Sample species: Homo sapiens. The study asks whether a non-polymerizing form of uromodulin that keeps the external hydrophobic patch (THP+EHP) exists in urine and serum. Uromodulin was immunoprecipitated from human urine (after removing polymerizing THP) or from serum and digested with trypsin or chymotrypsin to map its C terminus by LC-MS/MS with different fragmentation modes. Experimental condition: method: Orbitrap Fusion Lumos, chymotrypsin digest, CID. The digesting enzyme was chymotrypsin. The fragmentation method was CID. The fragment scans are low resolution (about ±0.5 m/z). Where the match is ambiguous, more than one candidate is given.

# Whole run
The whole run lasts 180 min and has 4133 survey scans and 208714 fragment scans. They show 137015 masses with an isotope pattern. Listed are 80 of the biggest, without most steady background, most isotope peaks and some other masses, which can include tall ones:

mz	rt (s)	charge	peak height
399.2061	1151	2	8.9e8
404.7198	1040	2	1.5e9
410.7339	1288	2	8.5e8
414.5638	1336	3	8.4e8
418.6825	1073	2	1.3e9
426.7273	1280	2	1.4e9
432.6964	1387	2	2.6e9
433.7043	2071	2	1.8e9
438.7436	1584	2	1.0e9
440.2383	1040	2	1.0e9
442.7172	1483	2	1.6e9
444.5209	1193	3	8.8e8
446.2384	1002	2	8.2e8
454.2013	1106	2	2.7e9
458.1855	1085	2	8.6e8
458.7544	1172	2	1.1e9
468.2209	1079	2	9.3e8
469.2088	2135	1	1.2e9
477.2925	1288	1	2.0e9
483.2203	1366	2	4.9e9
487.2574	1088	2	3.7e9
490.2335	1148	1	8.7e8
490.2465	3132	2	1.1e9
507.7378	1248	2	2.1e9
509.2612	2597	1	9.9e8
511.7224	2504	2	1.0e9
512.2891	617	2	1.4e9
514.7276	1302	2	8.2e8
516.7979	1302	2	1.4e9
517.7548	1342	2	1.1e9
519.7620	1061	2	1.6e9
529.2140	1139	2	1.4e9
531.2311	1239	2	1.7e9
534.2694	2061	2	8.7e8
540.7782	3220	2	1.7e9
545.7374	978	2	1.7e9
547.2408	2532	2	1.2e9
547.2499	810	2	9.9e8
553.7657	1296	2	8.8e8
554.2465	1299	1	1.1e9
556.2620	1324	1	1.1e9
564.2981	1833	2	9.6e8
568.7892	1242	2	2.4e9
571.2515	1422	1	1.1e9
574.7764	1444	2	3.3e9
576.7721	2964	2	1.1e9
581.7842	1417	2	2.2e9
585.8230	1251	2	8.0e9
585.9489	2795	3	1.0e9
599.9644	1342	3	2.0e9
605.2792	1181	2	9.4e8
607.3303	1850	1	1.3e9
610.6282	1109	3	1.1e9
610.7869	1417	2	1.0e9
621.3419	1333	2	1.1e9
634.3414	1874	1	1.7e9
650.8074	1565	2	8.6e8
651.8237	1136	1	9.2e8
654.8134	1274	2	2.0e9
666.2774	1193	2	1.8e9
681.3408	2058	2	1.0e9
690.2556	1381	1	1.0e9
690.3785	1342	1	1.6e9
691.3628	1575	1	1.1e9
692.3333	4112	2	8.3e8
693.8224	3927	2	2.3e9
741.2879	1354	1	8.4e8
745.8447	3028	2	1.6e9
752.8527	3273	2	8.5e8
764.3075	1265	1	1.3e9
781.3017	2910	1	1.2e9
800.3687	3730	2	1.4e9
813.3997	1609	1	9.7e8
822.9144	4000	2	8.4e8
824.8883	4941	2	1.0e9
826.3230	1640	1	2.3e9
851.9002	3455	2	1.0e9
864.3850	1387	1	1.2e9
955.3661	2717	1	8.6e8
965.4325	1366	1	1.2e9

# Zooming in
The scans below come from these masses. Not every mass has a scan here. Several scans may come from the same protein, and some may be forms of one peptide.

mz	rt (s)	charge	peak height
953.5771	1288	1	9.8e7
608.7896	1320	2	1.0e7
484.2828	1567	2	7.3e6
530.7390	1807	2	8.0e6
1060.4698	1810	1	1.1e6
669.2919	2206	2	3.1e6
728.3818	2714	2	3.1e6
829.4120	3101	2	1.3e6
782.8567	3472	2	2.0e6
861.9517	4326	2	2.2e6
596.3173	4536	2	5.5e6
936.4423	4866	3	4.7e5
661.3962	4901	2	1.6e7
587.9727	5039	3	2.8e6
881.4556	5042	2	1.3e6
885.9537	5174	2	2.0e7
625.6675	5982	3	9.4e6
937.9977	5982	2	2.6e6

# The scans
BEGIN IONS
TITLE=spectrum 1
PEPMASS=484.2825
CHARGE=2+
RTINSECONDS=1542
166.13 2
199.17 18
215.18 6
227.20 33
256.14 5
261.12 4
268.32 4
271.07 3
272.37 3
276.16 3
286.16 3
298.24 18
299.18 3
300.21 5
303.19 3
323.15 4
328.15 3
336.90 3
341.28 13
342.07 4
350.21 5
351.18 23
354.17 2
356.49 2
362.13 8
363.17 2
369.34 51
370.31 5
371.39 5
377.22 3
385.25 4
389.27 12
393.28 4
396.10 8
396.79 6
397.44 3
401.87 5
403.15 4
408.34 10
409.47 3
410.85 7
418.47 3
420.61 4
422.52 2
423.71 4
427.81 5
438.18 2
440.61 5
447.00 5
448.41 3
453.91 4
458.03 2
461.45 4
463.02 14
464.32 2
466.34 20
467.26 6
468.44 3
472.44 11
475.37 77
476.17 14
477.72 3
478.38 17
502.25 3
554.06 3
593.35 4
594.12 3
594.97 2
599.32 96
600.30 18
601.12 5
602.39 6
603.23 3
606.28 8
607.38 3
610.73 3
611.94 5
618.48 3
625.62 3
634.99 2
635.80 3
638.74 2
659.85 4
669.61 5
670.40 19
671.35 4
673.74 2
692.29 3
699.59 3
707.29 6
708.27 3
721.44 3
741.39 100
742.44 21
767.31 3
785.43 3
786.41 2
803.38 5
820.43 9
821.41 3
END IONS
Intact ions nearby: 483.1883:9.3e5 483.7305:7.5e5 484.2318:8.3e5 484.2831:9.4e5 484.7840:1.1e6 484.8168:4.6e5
ID: ILAAPPETR
Match probability: 0.99
Runners-up: none
Source protein: Cubilin (CUBN, O60494)
Peak assignments: 276.16 is y2; 502.25 is y4; 599.32 is y5; 670.40 is y6; 741.39 is y7; 227.20 is b2; 298.24 is b3; 369.34 is b4; 466.34 is b5; 351.18 is b4-H2O; 199.17 is a2; 341.28 is a4; 475.37 is parent-H2O^2; 370.31 is b4 isotope; 467.26 is b5 isotope; 600.30 is y5 isotope; 671.35 is y6 isotope; 742.44 is y7 isotope

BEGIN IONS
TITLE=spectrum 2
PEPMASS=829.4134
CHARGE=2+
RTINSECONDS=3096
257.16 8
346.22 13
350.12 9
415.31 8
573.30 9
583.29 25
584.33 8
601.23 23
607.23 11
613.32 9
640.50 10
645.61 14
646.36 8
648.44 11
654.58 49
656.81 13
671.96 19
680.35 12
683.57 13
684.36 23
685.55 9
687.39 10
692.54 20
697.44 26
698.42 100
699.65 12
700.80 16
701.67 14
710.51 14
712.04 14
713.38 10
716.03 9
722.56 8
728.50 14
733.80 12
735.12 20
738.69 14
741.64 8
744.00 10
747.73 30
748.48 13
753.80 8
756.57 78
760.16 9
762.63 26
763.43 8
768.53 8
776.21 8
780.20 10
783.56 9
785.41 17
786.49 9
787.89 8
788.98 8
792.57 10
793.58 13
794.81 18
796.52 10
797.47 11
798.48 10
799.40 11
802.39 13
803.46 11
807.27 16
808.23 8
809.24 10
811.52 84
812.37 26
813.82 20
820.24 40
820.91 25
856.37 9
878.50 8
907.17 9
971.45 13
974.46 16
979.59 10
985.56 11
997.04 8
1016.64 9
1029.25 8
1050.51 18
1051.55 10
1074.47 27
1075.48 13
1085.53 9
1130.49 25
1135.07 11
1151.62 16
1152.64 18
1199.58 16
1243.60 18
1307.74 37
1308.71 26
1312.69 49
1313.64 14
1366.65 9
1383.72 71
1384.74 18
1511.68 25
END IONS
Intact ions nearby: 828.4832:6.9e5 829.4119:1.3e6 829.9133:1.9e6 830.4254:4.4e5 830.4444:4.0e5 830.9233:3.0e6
ID: DSLVIRDGDNNLAQQ
Match probability: 0.99
Runners-up: none
Source protein: Cubilin (CUBN, O60494)
Peak assignments: 346.22 is y3; 573.30 is y5; 687.39 is y6; 802.39 is y7; 974.46 is y9; 1130.49 is y10; 1243.60 is y11; 671.96 is y12^2; 728.50 is y13^2; 415.31 is b4; 684.36 is b6; 799.40 is b7; 856.37 is b8; 971.45 is b9; 1085.53 is b10; 1199.58 is b11; 1312.69 is b12; 1383.72 is b13; 1511.68 is b14; 756.57 is b14^2; 257.16 is y2-H2O; 1366.65 is b13-NH3; 820.24 is parent-H2O^2; 685.55 is b6 isotope; 1313.64 is b12 isotope; 1384.74 is b13 isotope

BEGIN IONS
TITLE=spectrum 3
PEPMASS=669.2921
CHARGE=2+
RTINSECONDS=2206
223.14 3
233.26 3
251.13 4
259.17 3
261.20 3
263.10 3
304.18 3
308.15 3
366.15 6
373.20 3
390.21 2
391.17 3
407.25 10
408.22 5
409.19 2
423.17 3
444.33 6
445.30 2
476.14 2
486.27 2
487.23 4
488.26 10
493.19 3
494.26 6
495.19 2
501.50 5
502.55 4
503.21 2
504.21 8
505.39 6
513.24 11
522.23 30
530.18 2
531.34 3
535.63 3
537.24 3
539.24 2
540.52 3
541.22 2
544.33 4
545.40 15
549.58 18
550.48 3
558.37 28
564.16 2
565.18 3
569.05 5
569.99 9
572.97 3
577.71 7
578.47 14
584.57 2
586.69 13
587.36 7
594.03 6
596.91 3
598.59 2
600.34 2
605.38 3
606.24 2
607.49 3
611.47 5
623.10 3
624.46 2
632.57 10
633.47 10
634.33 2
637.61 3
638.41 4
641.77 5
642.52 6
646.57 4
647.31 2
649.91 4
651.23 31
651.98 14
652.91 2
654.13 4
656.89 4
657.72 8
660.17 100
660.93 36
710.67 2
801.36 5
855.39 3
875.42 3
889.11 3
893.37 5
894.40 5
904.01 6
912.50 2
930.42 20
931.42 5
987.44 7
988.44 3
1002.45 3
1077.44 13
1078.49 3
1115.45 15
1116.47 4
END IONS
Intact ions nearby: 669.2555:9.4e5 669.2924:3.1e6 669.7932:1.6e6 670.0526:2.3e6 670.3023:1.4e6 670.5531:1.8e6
ID: FISDHSNEGQGF
Match probability: 0.99
Runners-up: none
Source protein: Cubilin (CUBN, O60494)
Peak assignments: 223.14 is y2; 408.22 is y4; 537.24 is y5; 651.23 is y6; 875.42 is y8; 1077.44 is y10; 261.20 is b2; 600.34 is b5; 801.36 is b7; 930.42 is b8; 987.44 is b9; 1115.45 is b10; 558.37 is b10^2; 390.21 is y4-H2O; 391.17 is y4-NH3; 233.26 is a2; 586.69 is b11^2 or y11-H2O^2; 660.17 is parent-H2O^2; 931.42 is b8 isotope; 988.44 is b9 isotope; 1078.49 is y10 isotope; 1116.47 is b10 isotope

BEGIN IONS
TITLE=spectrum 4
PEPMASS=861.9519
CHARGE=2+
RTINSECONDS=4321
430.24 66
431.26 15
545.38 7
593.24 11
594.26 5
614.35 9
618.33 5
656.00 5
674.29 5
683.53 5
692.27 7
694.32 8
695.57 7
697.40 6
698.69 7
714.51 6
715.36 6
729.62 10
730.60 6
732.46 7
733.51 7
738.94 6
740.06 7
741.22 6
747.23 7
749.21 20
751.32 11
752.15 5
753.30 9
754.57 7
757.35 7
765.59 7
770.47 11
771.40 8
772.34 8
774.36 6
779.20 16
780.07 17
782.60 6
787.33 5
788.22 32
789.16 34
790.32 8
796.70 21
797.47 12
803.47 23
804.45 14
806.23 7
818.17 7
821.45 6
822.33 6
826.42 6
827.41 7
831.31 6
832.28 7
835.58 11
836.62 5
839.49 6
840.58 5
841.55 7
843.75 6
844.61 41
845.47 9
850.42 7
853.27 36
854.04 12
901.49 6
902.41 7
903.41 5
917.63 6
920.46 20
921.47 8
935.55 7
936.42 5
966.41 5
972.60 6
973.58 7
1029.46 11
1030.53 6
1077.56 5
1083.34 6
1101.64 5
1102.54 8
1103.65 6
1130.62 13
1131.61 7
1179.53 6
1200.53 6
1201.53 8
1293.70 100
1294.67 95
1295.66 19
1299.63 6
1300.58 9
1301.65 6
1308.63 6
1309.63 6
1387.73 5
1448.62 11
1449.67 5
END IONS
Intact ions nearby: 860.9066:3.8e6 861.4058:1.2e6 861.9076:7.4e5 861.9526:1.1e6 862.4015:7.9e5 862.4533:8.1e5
ID: IITSPKYPETYPSNL
Match probability: 0.99
Runners-up: none
Source protein: Cubilin (CUBN, O60494)
Peak assignments: 430.24 is y4; 593.24 is y5; 694.32 is y6; 920.46 is y8; 1308.63 is y11; 749.21 is y13^2; 803.47 is b7; 1029.46 is b9; 1130.62 is b10; 1293.70 is b11; 902.41 is y8-H2O; 796.70 is b14^2 or y14-H2O^2; 853.27 is parent-H2O^2; 431.26 is y4 isotope; 594.26 is y5 isotope; 804.45 is b7 isotope; 921.47 is y8 isotope; 1030.53 is b9 isotope; 1131.61 is b10 isotope; 1294.67 is b11 isotope; 1309.63 is y11 isotope

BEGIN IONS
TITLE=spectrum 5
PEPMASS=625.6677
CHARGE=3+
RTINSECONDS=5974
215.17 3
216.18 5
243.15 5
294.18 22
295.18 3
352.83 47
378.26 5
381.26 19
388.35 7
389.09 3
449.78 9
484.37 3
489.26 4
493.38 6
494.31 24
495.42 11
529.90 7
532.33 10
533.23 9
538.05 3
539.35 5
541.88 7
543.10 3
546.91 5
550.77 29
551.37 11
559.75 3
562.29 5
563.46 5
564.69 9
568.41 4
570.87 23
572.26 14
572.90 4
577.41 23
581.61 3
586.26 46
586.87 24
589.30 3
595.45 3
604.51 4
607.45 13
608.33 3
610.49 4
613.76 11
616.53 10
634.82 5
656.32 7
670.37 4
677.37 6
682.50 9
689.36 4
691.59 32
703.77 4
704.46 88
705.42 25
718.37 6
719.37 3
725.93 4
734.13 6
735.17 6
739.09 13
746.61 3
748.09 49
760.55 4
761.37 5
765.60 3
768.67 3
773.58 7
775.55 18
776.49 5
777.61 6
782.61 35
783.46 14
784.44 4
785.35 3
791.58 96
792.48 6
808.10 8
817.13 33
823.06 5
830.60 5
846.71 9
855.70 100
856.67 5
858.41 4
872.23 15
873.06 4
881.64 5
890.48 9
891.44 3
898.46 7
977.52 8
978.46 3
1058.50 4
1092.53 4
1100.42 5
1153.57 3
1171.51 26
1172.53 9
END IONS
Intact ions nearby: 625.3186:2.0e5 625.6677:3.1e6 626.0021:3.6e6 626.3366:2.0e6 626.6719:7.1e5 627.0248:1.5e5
ID: LELRDGVDSDAPILSKF
Match probability: 0.99
Runners-up: none
Source protein: Cubilin (CUBN, O60494)
Peak assignments: 294.18 is y2; 381.26 is y3; 494.31 is y4; 607.45 is y5; 704.46 is y6; 352.83 is y6^2; 775.55 is y7; 890.48 is y8; 977.52 is y9; 489.26 is y9^2; 1092.53 is y10; 546.91 is y10^2; 760.55 is y14^2; 817.13 is y15^2; 243.15 is b2; 898.46 is b8; 449.78 is b8^2; 493.38 is b9^2; 550.77 is b10^2; 1171.51 is b11; 586.26 is b11^2; 634.82 is b12^2; 691.59 is b13^2; 748.09 is b14^2; 791.58 is b15^2; 855.70 is b16^2; 570.87 is b16^3; 1153.57 is b11-H2O; 577.41 is b11-H2O^2; 739.09 is b14-H2O^2; 782.61 is b15-H2O^2; 846.71 is b16-H2O^2; 215.17 is a2; 682.50 is y13^2 or b13-H2O^2; 608.33 is y5 isotope; 705.42 is y6 isotope; 776.49 is y7 isotope; 891.44 is y8 isotope; 978.46 is y9 isotope; 1172.53 is b11 isotope

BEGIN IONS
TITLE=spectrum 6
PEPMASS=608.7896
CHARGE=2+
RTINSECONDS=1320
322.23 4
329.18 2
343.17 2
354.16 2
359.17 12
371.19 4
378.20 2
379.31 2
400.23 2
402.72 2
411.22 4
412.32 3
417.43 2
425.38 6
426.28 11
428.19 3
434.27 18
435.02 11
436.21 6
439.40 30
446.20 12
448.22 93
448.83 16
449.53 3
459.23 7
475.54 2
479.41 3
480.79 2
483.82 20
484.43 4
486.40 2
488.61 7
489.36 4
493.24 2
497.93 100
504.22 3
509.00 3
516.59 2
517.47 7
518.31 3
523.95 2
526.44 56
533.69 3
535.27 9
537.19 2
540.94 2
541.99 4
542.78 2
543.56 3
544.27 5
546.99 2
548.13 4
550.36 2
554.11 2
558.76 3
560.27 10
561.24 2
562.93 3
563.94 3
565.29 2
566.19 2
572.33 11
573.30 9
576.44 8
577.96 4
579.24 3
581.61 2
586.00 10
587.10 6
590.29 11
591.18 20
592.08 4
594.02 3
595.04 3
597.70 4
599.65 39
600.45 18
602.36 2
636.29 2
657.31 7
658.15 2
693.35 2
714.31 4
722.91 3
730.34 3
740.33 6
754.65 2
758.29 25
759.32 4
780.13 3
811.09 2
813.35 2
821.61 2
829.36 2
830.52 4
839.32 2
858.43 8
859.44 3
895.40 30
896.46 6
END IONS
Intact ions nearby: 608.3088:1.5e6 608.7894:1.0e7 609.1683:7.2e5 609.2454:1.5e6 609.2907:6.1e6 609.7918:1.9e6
ID: RSDNSPTHVGF
Match probability: 0.95
Runners-up: none
Source protein: Cubilin (CUBN, O60494)
Peak assignments: 322.23 is y3; 459.23 is y4; 858.43 is y8; 359.17 is b3; 758.29 is b7; 895.40 is b8; 448.22 is b8^2; 497.93 is b9^2; 526.44 is b10^2; 740.33 is b7-H2O; 560.27 is y5 or b5; 599.65 is parent-H2O^2; 759.32 is b7 isotope; 859.44 is y8 isotope; 896.46 is b8 isotope

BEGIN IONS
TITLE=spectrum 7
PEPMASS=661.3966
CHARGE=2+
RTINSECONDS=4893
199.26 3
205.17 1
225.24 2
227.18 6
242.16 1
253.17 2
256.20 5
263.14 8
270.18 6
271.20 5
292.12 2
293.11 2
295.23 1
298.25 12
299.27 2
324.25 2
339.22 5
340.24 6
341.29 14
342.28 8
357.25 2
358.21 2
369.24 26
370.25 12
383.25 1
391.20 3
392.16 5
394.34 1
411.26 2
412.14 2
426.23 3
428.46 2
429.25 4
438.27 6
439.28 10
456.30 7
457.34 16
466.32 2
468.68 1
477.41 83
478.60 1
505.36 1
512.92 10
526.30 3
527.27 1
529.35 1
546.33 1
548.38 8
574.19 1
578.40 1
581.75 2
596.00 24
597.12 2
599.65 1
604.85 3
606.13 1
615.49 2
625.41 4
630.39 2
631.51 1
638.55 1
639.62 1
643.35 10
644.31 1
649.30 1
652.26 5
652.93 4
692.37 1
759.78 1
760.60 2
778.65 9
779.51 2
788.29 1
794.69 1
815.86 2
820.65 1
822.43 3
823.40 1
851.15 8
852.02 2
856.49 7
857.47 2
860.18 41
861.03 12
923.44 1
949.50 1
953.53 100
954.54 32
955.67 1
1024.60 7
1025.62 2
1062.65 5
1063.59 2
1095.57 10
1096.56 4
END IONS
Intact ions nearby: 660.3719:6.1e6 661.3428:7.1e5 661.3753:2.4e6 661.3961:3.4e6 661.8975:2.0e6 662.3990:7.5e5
Compared with scan 1, this peptide measures about 354.23 Da heavier. Shared peaks include scan 1's b2, b3 and b4. Shifted by that mass: scan 1's y2 to 630.39 (y5 here), y4 to 856.49 (y7 here), y5 to 953.53 (y8 here), y6 to 1024.60 (y9 here), y7 to 1095.57 (y10 here).
ID: ILAAPPETRIQL
Match probability: 0.99
Runners-up: none
Source protein: Cubilin (CUBN, O60494)
Peak assignments: 630.39 is y5; 856.49 is y7; 953.53 is y8; 477.41 is y8^2; 1024.60 is y9; 512.92 is y9^2; 1095.57 is y10; 548.38 is y10^2; 604.85 is y11^2; 227.18 is b2; 298.25 is b3; 369.24 is b4; 1062.65 is b10; 199.26 is a2; 270.18 is a3; 341.29 is a4; 438.27 is a5; 596.00 is b11^2 or y11-H2O^2; 857.47 is y7 isotope; 954.54 is y8 isotope; 1025.62 is y9 isotope; 1063.59 is b10 isotope; 1096.56 is y10 isotope

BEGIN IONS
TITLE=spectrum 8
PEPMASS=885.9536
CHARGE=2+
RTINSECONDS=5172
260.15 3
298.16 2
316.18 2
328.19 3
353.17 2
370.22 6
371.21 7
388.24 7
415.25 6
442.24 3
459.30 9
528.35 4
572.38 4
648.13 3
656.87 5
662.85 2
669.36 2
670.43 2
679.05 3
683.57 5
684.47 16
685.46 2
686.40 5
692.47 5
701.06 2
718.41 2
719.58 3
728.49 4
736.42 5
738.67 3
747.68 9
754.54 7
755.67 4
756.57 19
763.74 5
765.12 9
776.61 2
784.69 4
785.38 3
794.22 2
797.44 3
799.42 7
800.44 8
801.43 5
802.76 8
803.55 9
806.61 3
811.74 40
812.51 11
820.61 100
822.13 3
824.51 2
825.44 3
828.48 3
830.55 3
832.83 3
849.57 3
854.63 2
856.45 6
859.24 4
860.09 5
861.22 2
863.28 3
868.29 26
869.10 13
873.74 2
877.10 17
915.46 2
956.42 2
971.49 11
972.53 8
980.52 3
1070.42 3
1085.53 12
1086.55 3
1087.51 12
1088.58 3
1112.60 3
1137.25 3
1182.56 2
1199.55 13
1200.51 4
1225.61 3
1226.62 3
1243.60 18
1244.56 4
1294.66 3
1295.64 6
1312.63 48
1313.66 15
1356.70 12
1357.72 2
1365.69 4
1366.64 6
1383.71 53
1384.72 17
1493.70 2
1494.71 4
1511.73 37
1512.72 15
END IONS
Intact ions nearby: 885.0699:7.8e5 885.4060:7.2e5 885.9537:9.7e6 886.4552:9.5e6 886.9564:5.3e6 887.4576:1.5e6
Relative to scan 2, the neutral mass is about 113.08 Da heavier. Shared peaks include that scan's b8, b9, b10, b11, b12, b13, b14 and b14^2. Moved by the same mass: that scan's y3 to 459.30 (y4 here), y5 to 686.40 (y6 here), y6 to 800.44 (y7 here), y7 to 915.46 (y8 here), y9 to 1087.51 (y10 here).
ID: DSLVIRDGDNNLAQQL
Match probability: 0.99
Runners-up: none
Source protein: Cubilin (CUBN, O60494)
Peak assignments: 260.15 is y2; 388.24 is y3; 459.30 is y4; 572.38 is y5; 686.40 is y6; 800.44 is y7; 915.46 is y8; 1087.51 is y10; 1243.60 is y11; 1356.70 is y12; 316.18 is b3; 415.25 is b4; 528.35 is b5; 684.47 is b6; 799.42 is b7; 856.45 is b8; 971.49 is b9; 1085.53 is b10; 1199.55 is b11; 1312.63 is b12; 1383.71 is b13; 1511.73 is b14; 756.57 is b14^2; 820.61 is b15^2; 370.22 is y3-H2O; 371.21 is y3-NH3; 442.24 is y4-NH3; 669.36 is y6-NH3; 1225.61 is y11-H2O; 1226.62 is y11-NH3; 298.16 is b3-H2O; 1182.56 is b11-NH3; 1294.66 is b12-H2O; 1295.64 is b12-NH3; 1365.69 is b13-H2O; 1366.64 is b13-NH3; 1493.70 is b14-H2O; 1494.71 is b14-NH3; 877.10 is parent-H2O^2; 685.46 is b6 isotope; 801.43 is y7 isotope; 1086.55 is b10 isotope; 1088.58 is y10 isotope; 1200.51 is b11 isotope; 1244.56 is y11 isotope; 1313.66 is b12 isotope; 1357.72 is y12 isotope; 1384.72 is b13 isotope; 1512.72 is b14 isotope

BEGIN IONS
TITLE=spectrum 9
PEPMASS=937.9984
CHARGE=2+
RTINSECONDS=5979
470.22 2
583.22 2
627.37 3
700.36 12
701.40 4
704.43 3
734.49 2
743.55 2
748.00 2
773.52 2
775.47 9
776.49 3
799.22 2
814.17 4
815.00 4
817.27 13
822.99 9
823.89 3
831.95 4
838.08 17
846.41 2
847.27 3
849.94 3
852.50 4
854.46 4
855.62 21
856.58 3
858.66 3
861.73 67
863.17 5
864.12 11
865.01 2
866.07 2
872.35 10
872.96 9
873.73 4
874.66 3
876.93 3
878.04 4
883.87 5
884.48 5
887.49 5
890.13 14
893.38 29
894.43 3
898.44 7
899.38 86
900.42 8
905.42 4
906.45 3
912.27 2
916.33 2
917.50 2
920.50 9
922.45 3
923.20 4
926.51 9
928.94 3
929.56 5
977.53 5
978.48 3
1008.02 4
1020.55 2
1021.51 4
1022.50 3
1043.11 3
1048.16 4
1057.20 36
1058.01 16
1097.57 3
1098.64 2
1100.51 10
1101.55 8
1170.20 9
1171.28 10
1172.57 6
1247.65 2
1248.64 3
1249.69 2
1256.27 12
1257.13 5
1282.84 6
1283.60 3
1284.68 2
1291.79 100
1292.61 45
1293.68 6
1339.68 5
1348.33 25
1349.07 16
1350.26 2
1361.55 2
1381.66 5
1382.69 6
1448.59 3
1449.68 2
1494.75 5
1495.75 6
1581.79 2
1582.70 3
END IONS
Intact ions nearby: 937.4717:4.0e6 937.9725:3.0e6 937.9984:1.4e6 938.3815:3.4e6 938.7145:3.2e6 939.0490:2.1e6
The same neutral mass as scan 5, at another charge and at about the same time. The peaks in common include scan 5's b8, b11, b16^2, y6, y7, y8, y9 and y15^2.
ID: LELRDGVDSDAPILSKF
Match probability: 0.90
Runners-up: none
Source protein: Cubilin (CUBN, O60494)
Peak assignments: 704.43 is y6; 775.47 is y7; 890.13 is y8; 977.53 is y9; 1248.64 is y12; 817.27 is y15^2; 627.37 is b5; 898.44 is b8; 1100.51 is b10; 1171.28 is b11; 1381.66 is b13; 1494.75 is b14; 1581.79 is b15; 855.62 is b16^2; 872.35 is y8-H2O or y16-H2O^2; 776.49 is y7 isotope; 978.48 is y9 isotope; 1101.55 is b10 isotope; 1249.69 is y12 isotope

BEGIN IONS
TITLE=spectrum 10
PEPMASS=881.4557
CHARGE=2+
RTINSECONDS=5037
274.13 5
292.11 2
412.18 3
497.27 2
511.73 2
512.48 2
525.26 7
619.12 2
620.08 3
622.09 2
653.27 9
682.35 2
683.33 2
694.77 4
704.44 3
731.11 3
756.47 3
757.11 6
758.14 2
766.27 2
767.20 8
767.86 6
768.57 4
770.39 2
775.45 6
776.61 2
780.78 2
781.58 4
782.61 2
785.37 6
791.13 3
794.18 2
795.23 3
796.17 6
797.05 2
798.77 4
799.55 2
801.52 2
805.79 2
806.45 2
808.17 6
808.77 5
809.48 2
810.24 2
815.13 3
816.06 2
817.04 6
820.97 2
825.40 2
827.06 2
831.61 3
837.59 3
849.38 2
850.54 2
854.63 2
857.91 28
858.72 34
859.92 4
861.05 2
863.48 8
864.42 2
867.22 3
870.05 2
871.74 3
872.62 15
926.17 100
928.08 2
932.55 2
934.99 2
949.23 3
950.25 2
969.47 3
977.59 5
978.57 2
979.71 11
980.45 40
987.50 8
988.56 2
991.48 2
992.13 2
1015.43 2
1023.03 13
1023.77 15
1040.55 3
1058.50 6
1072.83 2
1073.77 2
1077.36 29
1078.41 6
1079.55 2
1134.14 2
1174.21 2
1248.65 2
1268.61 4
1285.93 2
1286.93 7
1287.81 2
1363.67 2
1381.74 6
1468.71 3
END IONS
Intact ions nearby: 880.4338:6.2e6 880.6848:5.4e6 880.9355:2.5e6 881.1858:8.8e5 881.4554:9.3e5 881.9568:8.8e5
Relative to scan 5, this peptide measures about 113.08 Da lighter. The peaks in common include scan 5's y6, y7, y9 and y15^2. Shifted by that mass: scan 5's b8 to 785.37 (b7 here), b11 to 1058.50 (b10 here).
ID: ELRDGVDSDAPILSKF
Match probability: 0.99
Runners-up: none
Source protein: Cubilin (CUBN, O60494)
Peak assignments: 704.44 is y6; 775.45 is y7; 977.59 is y9; 1248.65 is y12; 817.04 is y15^2; 785.37 is b7; 987.50 is b9; 1058.50 is b10; 1268.61 is b12; 1381.74 is b13; 1468.71 is b14; 497.27 is b4-NH3; 653.27 is b6-NH3; 969.47 is b9-H2O; 1040.55 is b10-H2O; 872.62 is parent-H2O^2; 776.61 is y7 isotope; 978.57 is y9 isotope; 988.56 is b9 isotope

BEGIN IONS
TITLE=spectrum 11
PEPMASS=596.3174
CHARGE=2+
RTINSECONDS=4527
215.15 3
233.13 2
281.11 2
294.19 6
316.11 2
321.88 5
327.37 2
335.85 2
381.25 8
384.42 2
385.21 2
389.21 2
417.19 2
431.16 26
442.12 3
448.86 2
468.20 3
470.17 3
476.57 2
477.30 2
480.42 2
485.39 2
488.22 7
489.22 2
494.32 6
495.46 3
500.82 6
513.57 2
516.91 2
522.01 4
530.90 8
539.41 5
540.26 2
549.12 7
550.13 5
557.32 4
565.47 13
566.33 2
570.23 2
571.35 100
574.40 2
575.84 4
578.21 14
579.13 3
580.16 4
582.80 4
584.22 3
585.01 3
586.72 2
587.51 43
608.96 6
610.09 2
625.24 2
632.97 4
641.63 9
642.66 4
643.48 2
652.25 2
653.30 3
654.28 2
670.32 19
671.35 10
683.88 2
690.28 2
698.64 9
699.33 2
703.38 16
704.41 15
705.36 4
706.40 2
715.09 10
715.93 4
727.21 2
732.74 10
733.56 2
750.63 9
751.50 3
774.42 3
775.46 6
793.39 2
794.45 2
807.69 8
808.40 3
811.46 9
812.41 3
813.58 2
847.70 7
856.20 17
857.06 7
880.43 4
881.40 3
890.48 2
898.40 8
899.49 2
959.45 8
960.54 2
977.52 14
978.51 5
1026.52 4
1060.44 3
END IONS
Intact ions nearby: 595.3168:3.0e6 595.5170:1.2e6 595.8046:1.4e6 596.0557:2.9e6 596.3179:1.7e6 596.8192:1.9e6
Relative to scan 10, the neutral mass is about 570.28 Da lighter. The peaks in common include that scan's y6, y7 and y9. Shifted by that mass: scan 10's b7 to 215.15 (b2 here), b10 to 488.22 (b5 here), b13 to 811.46 (b8 here), b14 to 898.40 (b9 here).
ID: VDSDAPILSKF
Match probability: 0.99
Runners-up: none
Source protein: Cubilin (CUBN, O60494)
Peak assignments: 294.19 is y2; 381.25 is y3; 494.32 is y4; 704.41 is y6; 775.46 is y7; 890.48 is y8; 977.52 is y9; 215.15 is b2; 488.22 is b5; 811.46 is b8; 898.40 is b9; 1026.52 is b10; 959.45 is y9-H2O; 470.17 is b5-H2O; 880.43 is b9-H2O; 670.32 is a7; 587.51 is parent-H2O^2; 489.22 is b5 isotope; 495.46 is y4 isotope; 705.36 is y6 isotope; 812.41 is b8 isotope; 881.40 is b9-H2O isotope; 899.49 is b9 isotope; 978.51 is y9 isotope

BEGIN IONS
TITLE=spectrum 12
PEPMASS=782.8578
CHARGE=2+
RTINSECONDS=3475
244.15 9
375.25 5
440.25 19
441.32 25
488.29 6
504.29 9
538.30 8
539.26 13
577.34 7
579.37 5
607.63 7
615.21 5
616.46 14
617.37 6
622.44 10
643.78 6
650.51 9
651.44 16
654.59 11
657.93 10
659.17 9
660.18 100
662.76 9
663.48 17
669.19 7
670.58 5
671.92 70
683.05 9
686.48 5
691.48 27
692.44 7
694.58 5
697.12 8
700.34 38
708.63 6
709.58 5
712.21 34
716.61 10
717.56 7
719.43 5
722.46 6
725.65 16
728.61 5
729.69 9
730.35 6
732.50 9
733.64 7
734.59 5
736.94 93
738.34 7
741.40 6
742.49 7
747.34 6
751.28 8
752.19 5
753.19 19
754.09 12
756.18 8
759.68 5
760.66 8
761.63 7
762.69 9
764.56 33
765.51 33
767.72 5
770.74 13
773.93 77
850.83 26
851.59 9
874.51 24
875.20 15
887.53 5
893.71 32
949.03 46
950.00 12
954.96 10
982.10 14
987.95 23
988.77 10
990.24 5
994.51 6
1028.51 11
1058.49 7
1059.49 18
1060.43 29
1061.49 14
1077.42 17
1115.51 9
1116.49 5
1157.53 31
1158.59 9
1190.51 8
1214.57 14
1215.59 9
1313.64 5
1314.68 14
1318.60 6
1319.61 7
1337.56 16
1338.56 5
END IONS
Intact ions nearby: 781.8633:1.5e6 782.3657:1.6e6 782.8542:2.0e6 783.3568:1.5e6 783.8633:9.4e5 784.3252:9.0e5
Compared with scan 3, the neutral mass is about 227.13 Da heavier. Recurring here: scan 3's y6, y8 and y10. Moved by the same mass, divided by the ion's charge: that scan's b2 to 488.29 (b4 here), b7 to 1028.51 (b9 here), b8 to 1157.53 (b10 here), b9 to 1214.57 (b11 here), b10^2 to 671.92 (b12^2 here).
ID: VQFISDHSNEGQGF
Match probability: 0.99
Runners-up: none
Source protein: Cubilin (CUBN, O60494)
Peak assignments: 651.44 is y6; 738.34 is y7; 875.20 is y8; 1077.42 is y10; 539.26 is y10^2; 1190.51 is y11; 1337.56 is y12; 375.25 is b3; 488.29 is b4; 1028.51 is b9; 1157.53 is b10; 1214.57 is b11; 671.92 is b12^2; 700.34 is b13^2; 1059.49 is y10-H2O; 1060.43 is y10-NH3; 1319.61 is y12-H2O; 773.93 is parent-H2O^2; 1061.49 is y10-NH3 isotope; 1158.59 is b10 isotope; 1215.59 is b11 isotope; 1338.56 is y12 isotope

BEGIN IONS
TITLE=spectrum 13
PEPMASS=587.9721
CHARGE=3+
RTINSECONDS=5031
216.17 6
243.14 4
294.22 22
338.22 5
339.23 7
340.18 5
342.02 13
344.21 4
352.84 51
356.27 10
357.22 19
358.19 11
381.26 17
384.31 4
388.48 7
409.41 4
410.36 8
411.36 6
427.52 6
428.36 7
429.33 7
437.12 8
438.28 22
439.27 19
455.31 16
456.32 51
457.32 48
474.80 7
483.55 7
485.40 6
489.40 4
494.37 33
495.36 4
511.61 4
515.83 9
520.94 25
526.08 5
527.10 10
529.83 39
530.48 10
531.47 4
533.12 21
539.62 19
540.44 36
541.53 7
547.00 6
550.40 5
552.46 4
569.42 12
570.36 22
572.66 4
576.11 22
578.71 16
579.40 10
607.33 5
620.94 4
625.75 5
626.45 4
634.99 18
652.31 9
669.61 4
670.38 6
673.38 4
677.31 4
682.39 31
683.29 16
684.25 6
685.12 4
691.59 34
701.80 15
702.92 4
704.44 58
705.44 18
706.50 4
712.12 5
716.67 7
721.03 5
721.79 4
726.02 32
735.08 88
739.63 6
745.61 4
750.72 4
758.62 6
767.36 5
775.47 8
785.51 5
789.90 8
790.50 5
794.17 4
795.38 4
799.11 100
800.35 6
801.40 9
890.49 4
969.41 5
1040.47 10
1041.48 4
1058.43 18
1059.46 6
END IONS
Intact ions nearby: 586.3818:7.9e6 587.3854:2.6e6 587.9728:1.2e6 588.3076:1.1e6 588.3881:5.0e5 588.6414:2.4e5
The same neutral mass as scan 10, at another charge and at about the same time. Shared peaks include that scan's b7, b10, y6 and y7.
ID: ELRDGVDSDAPILSKF
Match probability: 0.99
Runners-up: none
Source protein: Cubilin (CUBN, O60494)
Peak assignments: 294.22 is y2; 381.26 is y3; 494.37 is y4; 607.33 is y5; 704.44 is y6; 352.84 is y6^2; 775.47 is y7; 890.49 is y8; 489.40 is y9^2; 682.39 is y13^2; 243.14 is b2; 670.38 is b6; 785.51 is b7; 1058.43 is b10; 529.83 is b10^2; 578.71 is b11^2; 634.99 is b12^2; 691.59 is b13^2; 735.08 is b14^2; 799.11 is b15^2; 533.12 is b15^3; 652.31 is b6-H2O; 767.36 is b7-H2O; 1040.47 is b10-H2O; 520.94 is b10-H2O^2; 569.42 is b11-H2O^2; 726.02 is b14-H2O^2; 495.36 is y4 isotope; 705.44 is y6 isotope; 1059.46 is b10 isotope

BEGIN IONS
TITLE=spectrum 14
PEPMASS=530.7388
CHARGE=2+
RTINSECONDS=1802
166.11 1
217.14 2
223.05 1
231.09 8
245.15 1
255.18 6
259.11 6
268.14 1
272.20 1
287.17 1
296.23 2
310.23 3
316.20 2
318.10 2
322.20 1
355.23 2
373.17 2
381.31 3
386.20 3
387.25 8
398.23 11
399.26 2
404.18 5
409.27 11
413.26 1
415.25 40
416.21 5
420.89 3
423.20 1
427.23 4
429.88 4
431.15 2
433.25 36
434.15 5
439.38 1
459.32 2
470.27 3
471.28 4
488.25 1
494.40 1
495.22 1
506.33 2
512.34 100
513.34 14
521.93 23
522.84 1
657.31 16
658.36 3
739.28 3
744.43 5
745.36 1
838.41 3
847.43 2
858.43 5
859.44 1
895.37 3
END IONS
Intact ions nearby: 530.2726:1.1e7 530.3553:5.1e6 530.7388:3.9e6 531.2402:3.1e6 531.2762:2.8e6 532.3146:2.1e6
ID: SDNSPTHVGF
Match probability: 0.99
Runners-up: none
Source protein: Cubilin (CUBN, O60494)
Peak assignments: 657.31 is y6; 744.43 is y7; 858.43 is y8; 429.88 is y8^2; 404.18 is b4; 739.28 is b7; 838.41 is b8; 895.37 is b9; 386.20 is b4-H2O; 387.25 is b4-NH3; 521.93 is parent-H2O^2; 658.36 is y6 isotope; 745.36 is y7 isotope; 859.44 is y8 isotope

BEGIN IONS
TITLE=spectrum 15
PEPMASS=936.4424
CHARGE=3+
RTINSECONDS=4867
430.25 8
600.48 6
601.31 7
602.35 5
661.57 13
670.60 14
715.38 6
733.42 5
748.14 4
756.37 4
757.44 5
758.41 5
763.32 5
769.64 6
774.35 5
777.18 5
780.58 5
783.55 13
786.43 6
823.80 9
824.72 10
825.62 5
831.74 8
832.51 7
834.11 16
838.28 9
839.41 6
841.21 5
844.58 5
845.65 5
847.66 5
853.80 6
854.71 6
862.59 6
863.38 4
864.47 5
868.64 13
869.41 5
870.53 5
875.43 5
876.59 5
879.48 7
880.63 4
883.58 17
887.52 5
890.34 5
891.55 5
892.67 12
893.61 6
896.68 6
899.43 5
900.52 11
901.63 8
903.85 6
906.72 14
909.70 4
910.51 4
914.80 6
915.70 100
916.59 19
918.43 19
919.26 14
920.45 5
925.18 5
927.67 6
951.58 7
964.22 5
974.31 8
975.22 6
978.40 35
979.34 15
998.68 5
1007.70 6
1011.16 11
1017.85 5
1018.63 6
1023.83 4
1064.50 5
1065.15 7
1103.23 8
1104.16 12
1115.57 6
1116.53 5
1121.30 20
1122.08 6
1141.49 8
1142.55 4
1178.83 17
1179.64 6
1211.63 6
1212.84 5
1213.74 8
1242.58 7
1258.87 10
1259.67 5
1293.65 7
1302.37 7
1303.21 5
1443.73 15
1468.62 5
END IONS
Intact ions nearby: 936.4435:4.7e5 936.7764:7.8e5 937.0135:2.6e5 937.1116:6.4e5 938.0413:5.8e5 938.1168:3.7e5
ID: HADRGIITSPKYPETYPSNLN[Deamidated]C[Carbamidomethyl]SW
Match probability: 0.65
Runners-up: HADRGIITSPKYPETYPSN[Deamidated]LNC[Carbamidomethyl]SW (0.35)
These differ only in where the modification sits.
Source protein: Cubilin (CUBN, O60494)
Peak assignments for the leading candidate: 978.40 is y8; 1141.49 is y9; 1468.62 is y12; 763.32 is b7; 864.47 is b8; 951.58 is b9; 670.60 is b12^2; 783.55 is b14^2; 834.11 is b15^2; 915.70 is b16^2; 1121.30 is b20^2; 1178.83 is b21^2; 1258.87 is b22^2; 868.64 is b23^3; 661.57 is b12-H2O^2; 906.72 is b16-H2O^2; 979.34 is y8 isotope; 1142.55 is y9 isotope

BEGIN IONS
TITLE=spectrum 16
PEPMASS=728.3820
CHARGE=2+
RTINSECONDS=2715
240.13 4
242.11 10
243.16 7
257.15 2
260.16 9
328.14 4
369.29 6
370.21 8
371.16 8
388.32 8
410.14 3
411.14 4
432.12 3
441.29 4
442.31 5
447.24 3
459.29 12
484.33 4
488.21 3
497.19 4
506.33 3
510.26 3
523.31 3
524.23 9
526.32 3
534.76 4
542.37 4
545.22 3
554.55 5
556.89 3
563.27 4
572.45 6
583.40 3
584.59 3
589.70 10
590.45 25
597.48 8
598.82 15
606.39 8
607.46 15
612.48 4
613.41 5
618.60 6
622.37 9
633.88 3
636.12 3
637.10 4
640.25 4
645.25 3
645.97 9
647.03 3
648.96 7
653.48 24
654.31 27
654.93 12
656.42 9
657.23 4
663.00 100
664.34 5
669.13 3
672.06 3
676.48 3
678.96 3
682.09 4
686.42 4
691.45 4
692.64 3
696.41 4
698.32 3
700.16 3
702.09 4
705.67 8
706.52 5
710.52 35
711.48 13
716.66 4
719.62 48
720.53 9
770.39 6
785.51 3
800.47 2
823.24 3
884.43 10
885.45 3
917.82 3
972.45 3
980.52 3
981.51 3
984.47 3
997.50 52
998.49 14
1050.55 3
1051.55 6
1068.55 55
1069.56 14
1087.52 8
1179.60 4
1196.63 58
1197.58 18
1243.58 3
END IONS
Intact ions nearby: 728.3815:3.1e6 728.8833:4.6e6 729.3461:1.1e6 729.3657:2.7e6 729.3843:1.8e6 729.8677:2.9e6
Compared with scan 8, the neutral mass is about 315.14 Da lighter. Recurring here: that scan's y2, y3, y4, y5, y6, y7, y10 and y11. Shifted by that mass: that scan's b6 to 369.29 (b3 here), b7 to 484.33 (b4 here), b9 to 656.42 (b6 here), b10 to 770.39 (b7 here), b11 to 884.43 (b8 here).
ID: VIRDGDNNLAQQL
Match probability: 0.99
Runners-up: none
Source protein: Cubilin (CUBN, O60494)
Peak assignments: 260.16 is y2; 388.32 is y3; 459.29 is y4; 572.45 is y5; 686.42 is y6; 800.47 is y7; 972.45 is y9; 1087.52 is y10; 1243.58 is y11; 622.37 is y11^2; 369.29 is b3; 484.33 is b4; 656.42 is b6; 770.39 is b7; 884.43 is b8; 997.50 is b9; 1068.55 is b10; 1196.63 is b11; 598.82 is b11^2; 663.00 is b12^2; 242.11 is y2-H2O; 370.21 is y3-H2O; 441.29 is y4-H2O; 523.31 is b5-H2O; 524.23 is b5-NH3; 980.52 is b9-NH3; 1050.55 is b10-H2O; 1051.55 is b10-NH3; 1179.60 is b11-NH3; 719.62 is parent-H2O^2; 657.23 is b6 isotope; 885.45 is b8 isotope; 998.49 is b9 isotope; 1069.56 is b10 isotope; 1197.58 is b11 isotope

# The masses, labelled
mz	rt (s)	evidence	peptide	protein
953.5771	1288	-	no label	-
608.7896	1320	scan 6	RSDNSPTHVGF	CUBN
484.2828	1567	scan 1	ILAAPPETR	CUBN
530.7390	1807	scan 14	SDNSPTHVGF	CUBN
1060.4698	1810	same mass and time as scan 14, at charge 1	SDNSPTHVGF	CUBN
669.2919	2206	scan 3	FISDHSNEGQGF	CUBN
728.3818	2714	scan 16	VIRDGDNNLAQQL	CUBN
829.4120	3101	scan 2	DSLVIRDGDNNLAQQ	CUBN
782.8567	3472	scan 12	VQFISDHSNEGQGF	CUBN
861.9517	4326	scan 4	IITSPKYPETYPSNL	CUBN
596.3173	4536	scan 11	VDSDAPILSKF	CUBN
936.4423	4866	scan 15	HADRGIITSPKYPETYPSNLN[Deamidated]C[Carbamidomethyl]SW (site uncertain)	CUBN
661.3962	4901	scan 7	ILAAPPETRIQL	CUBN
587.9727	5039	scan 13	ELRDGVDSDAPILSKF	CUBN
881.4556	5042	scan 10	ELRDGVDSDAPILSKF	CUBN
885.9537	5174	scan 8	DSLVIRDGDNNLAQQL	CUBN
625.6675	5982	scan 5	LELRDGVDSDAPILSKF	CUBN
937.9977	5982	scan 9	LELRDGVDSDAPILSKF	CUBN

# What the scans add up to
- Scans 1, 2, 3, 4, 5, 6, 7, 8, 9, 10, 11, 12, 13, 14, 15 and 16: 14 peptides of Cubilin (CUBN, O60494). These scans cover residues 2035-2050, 2097-2120, 2193-2206, 2250-2261, 2280-2296 and 2317-2327 of its 3623 residues.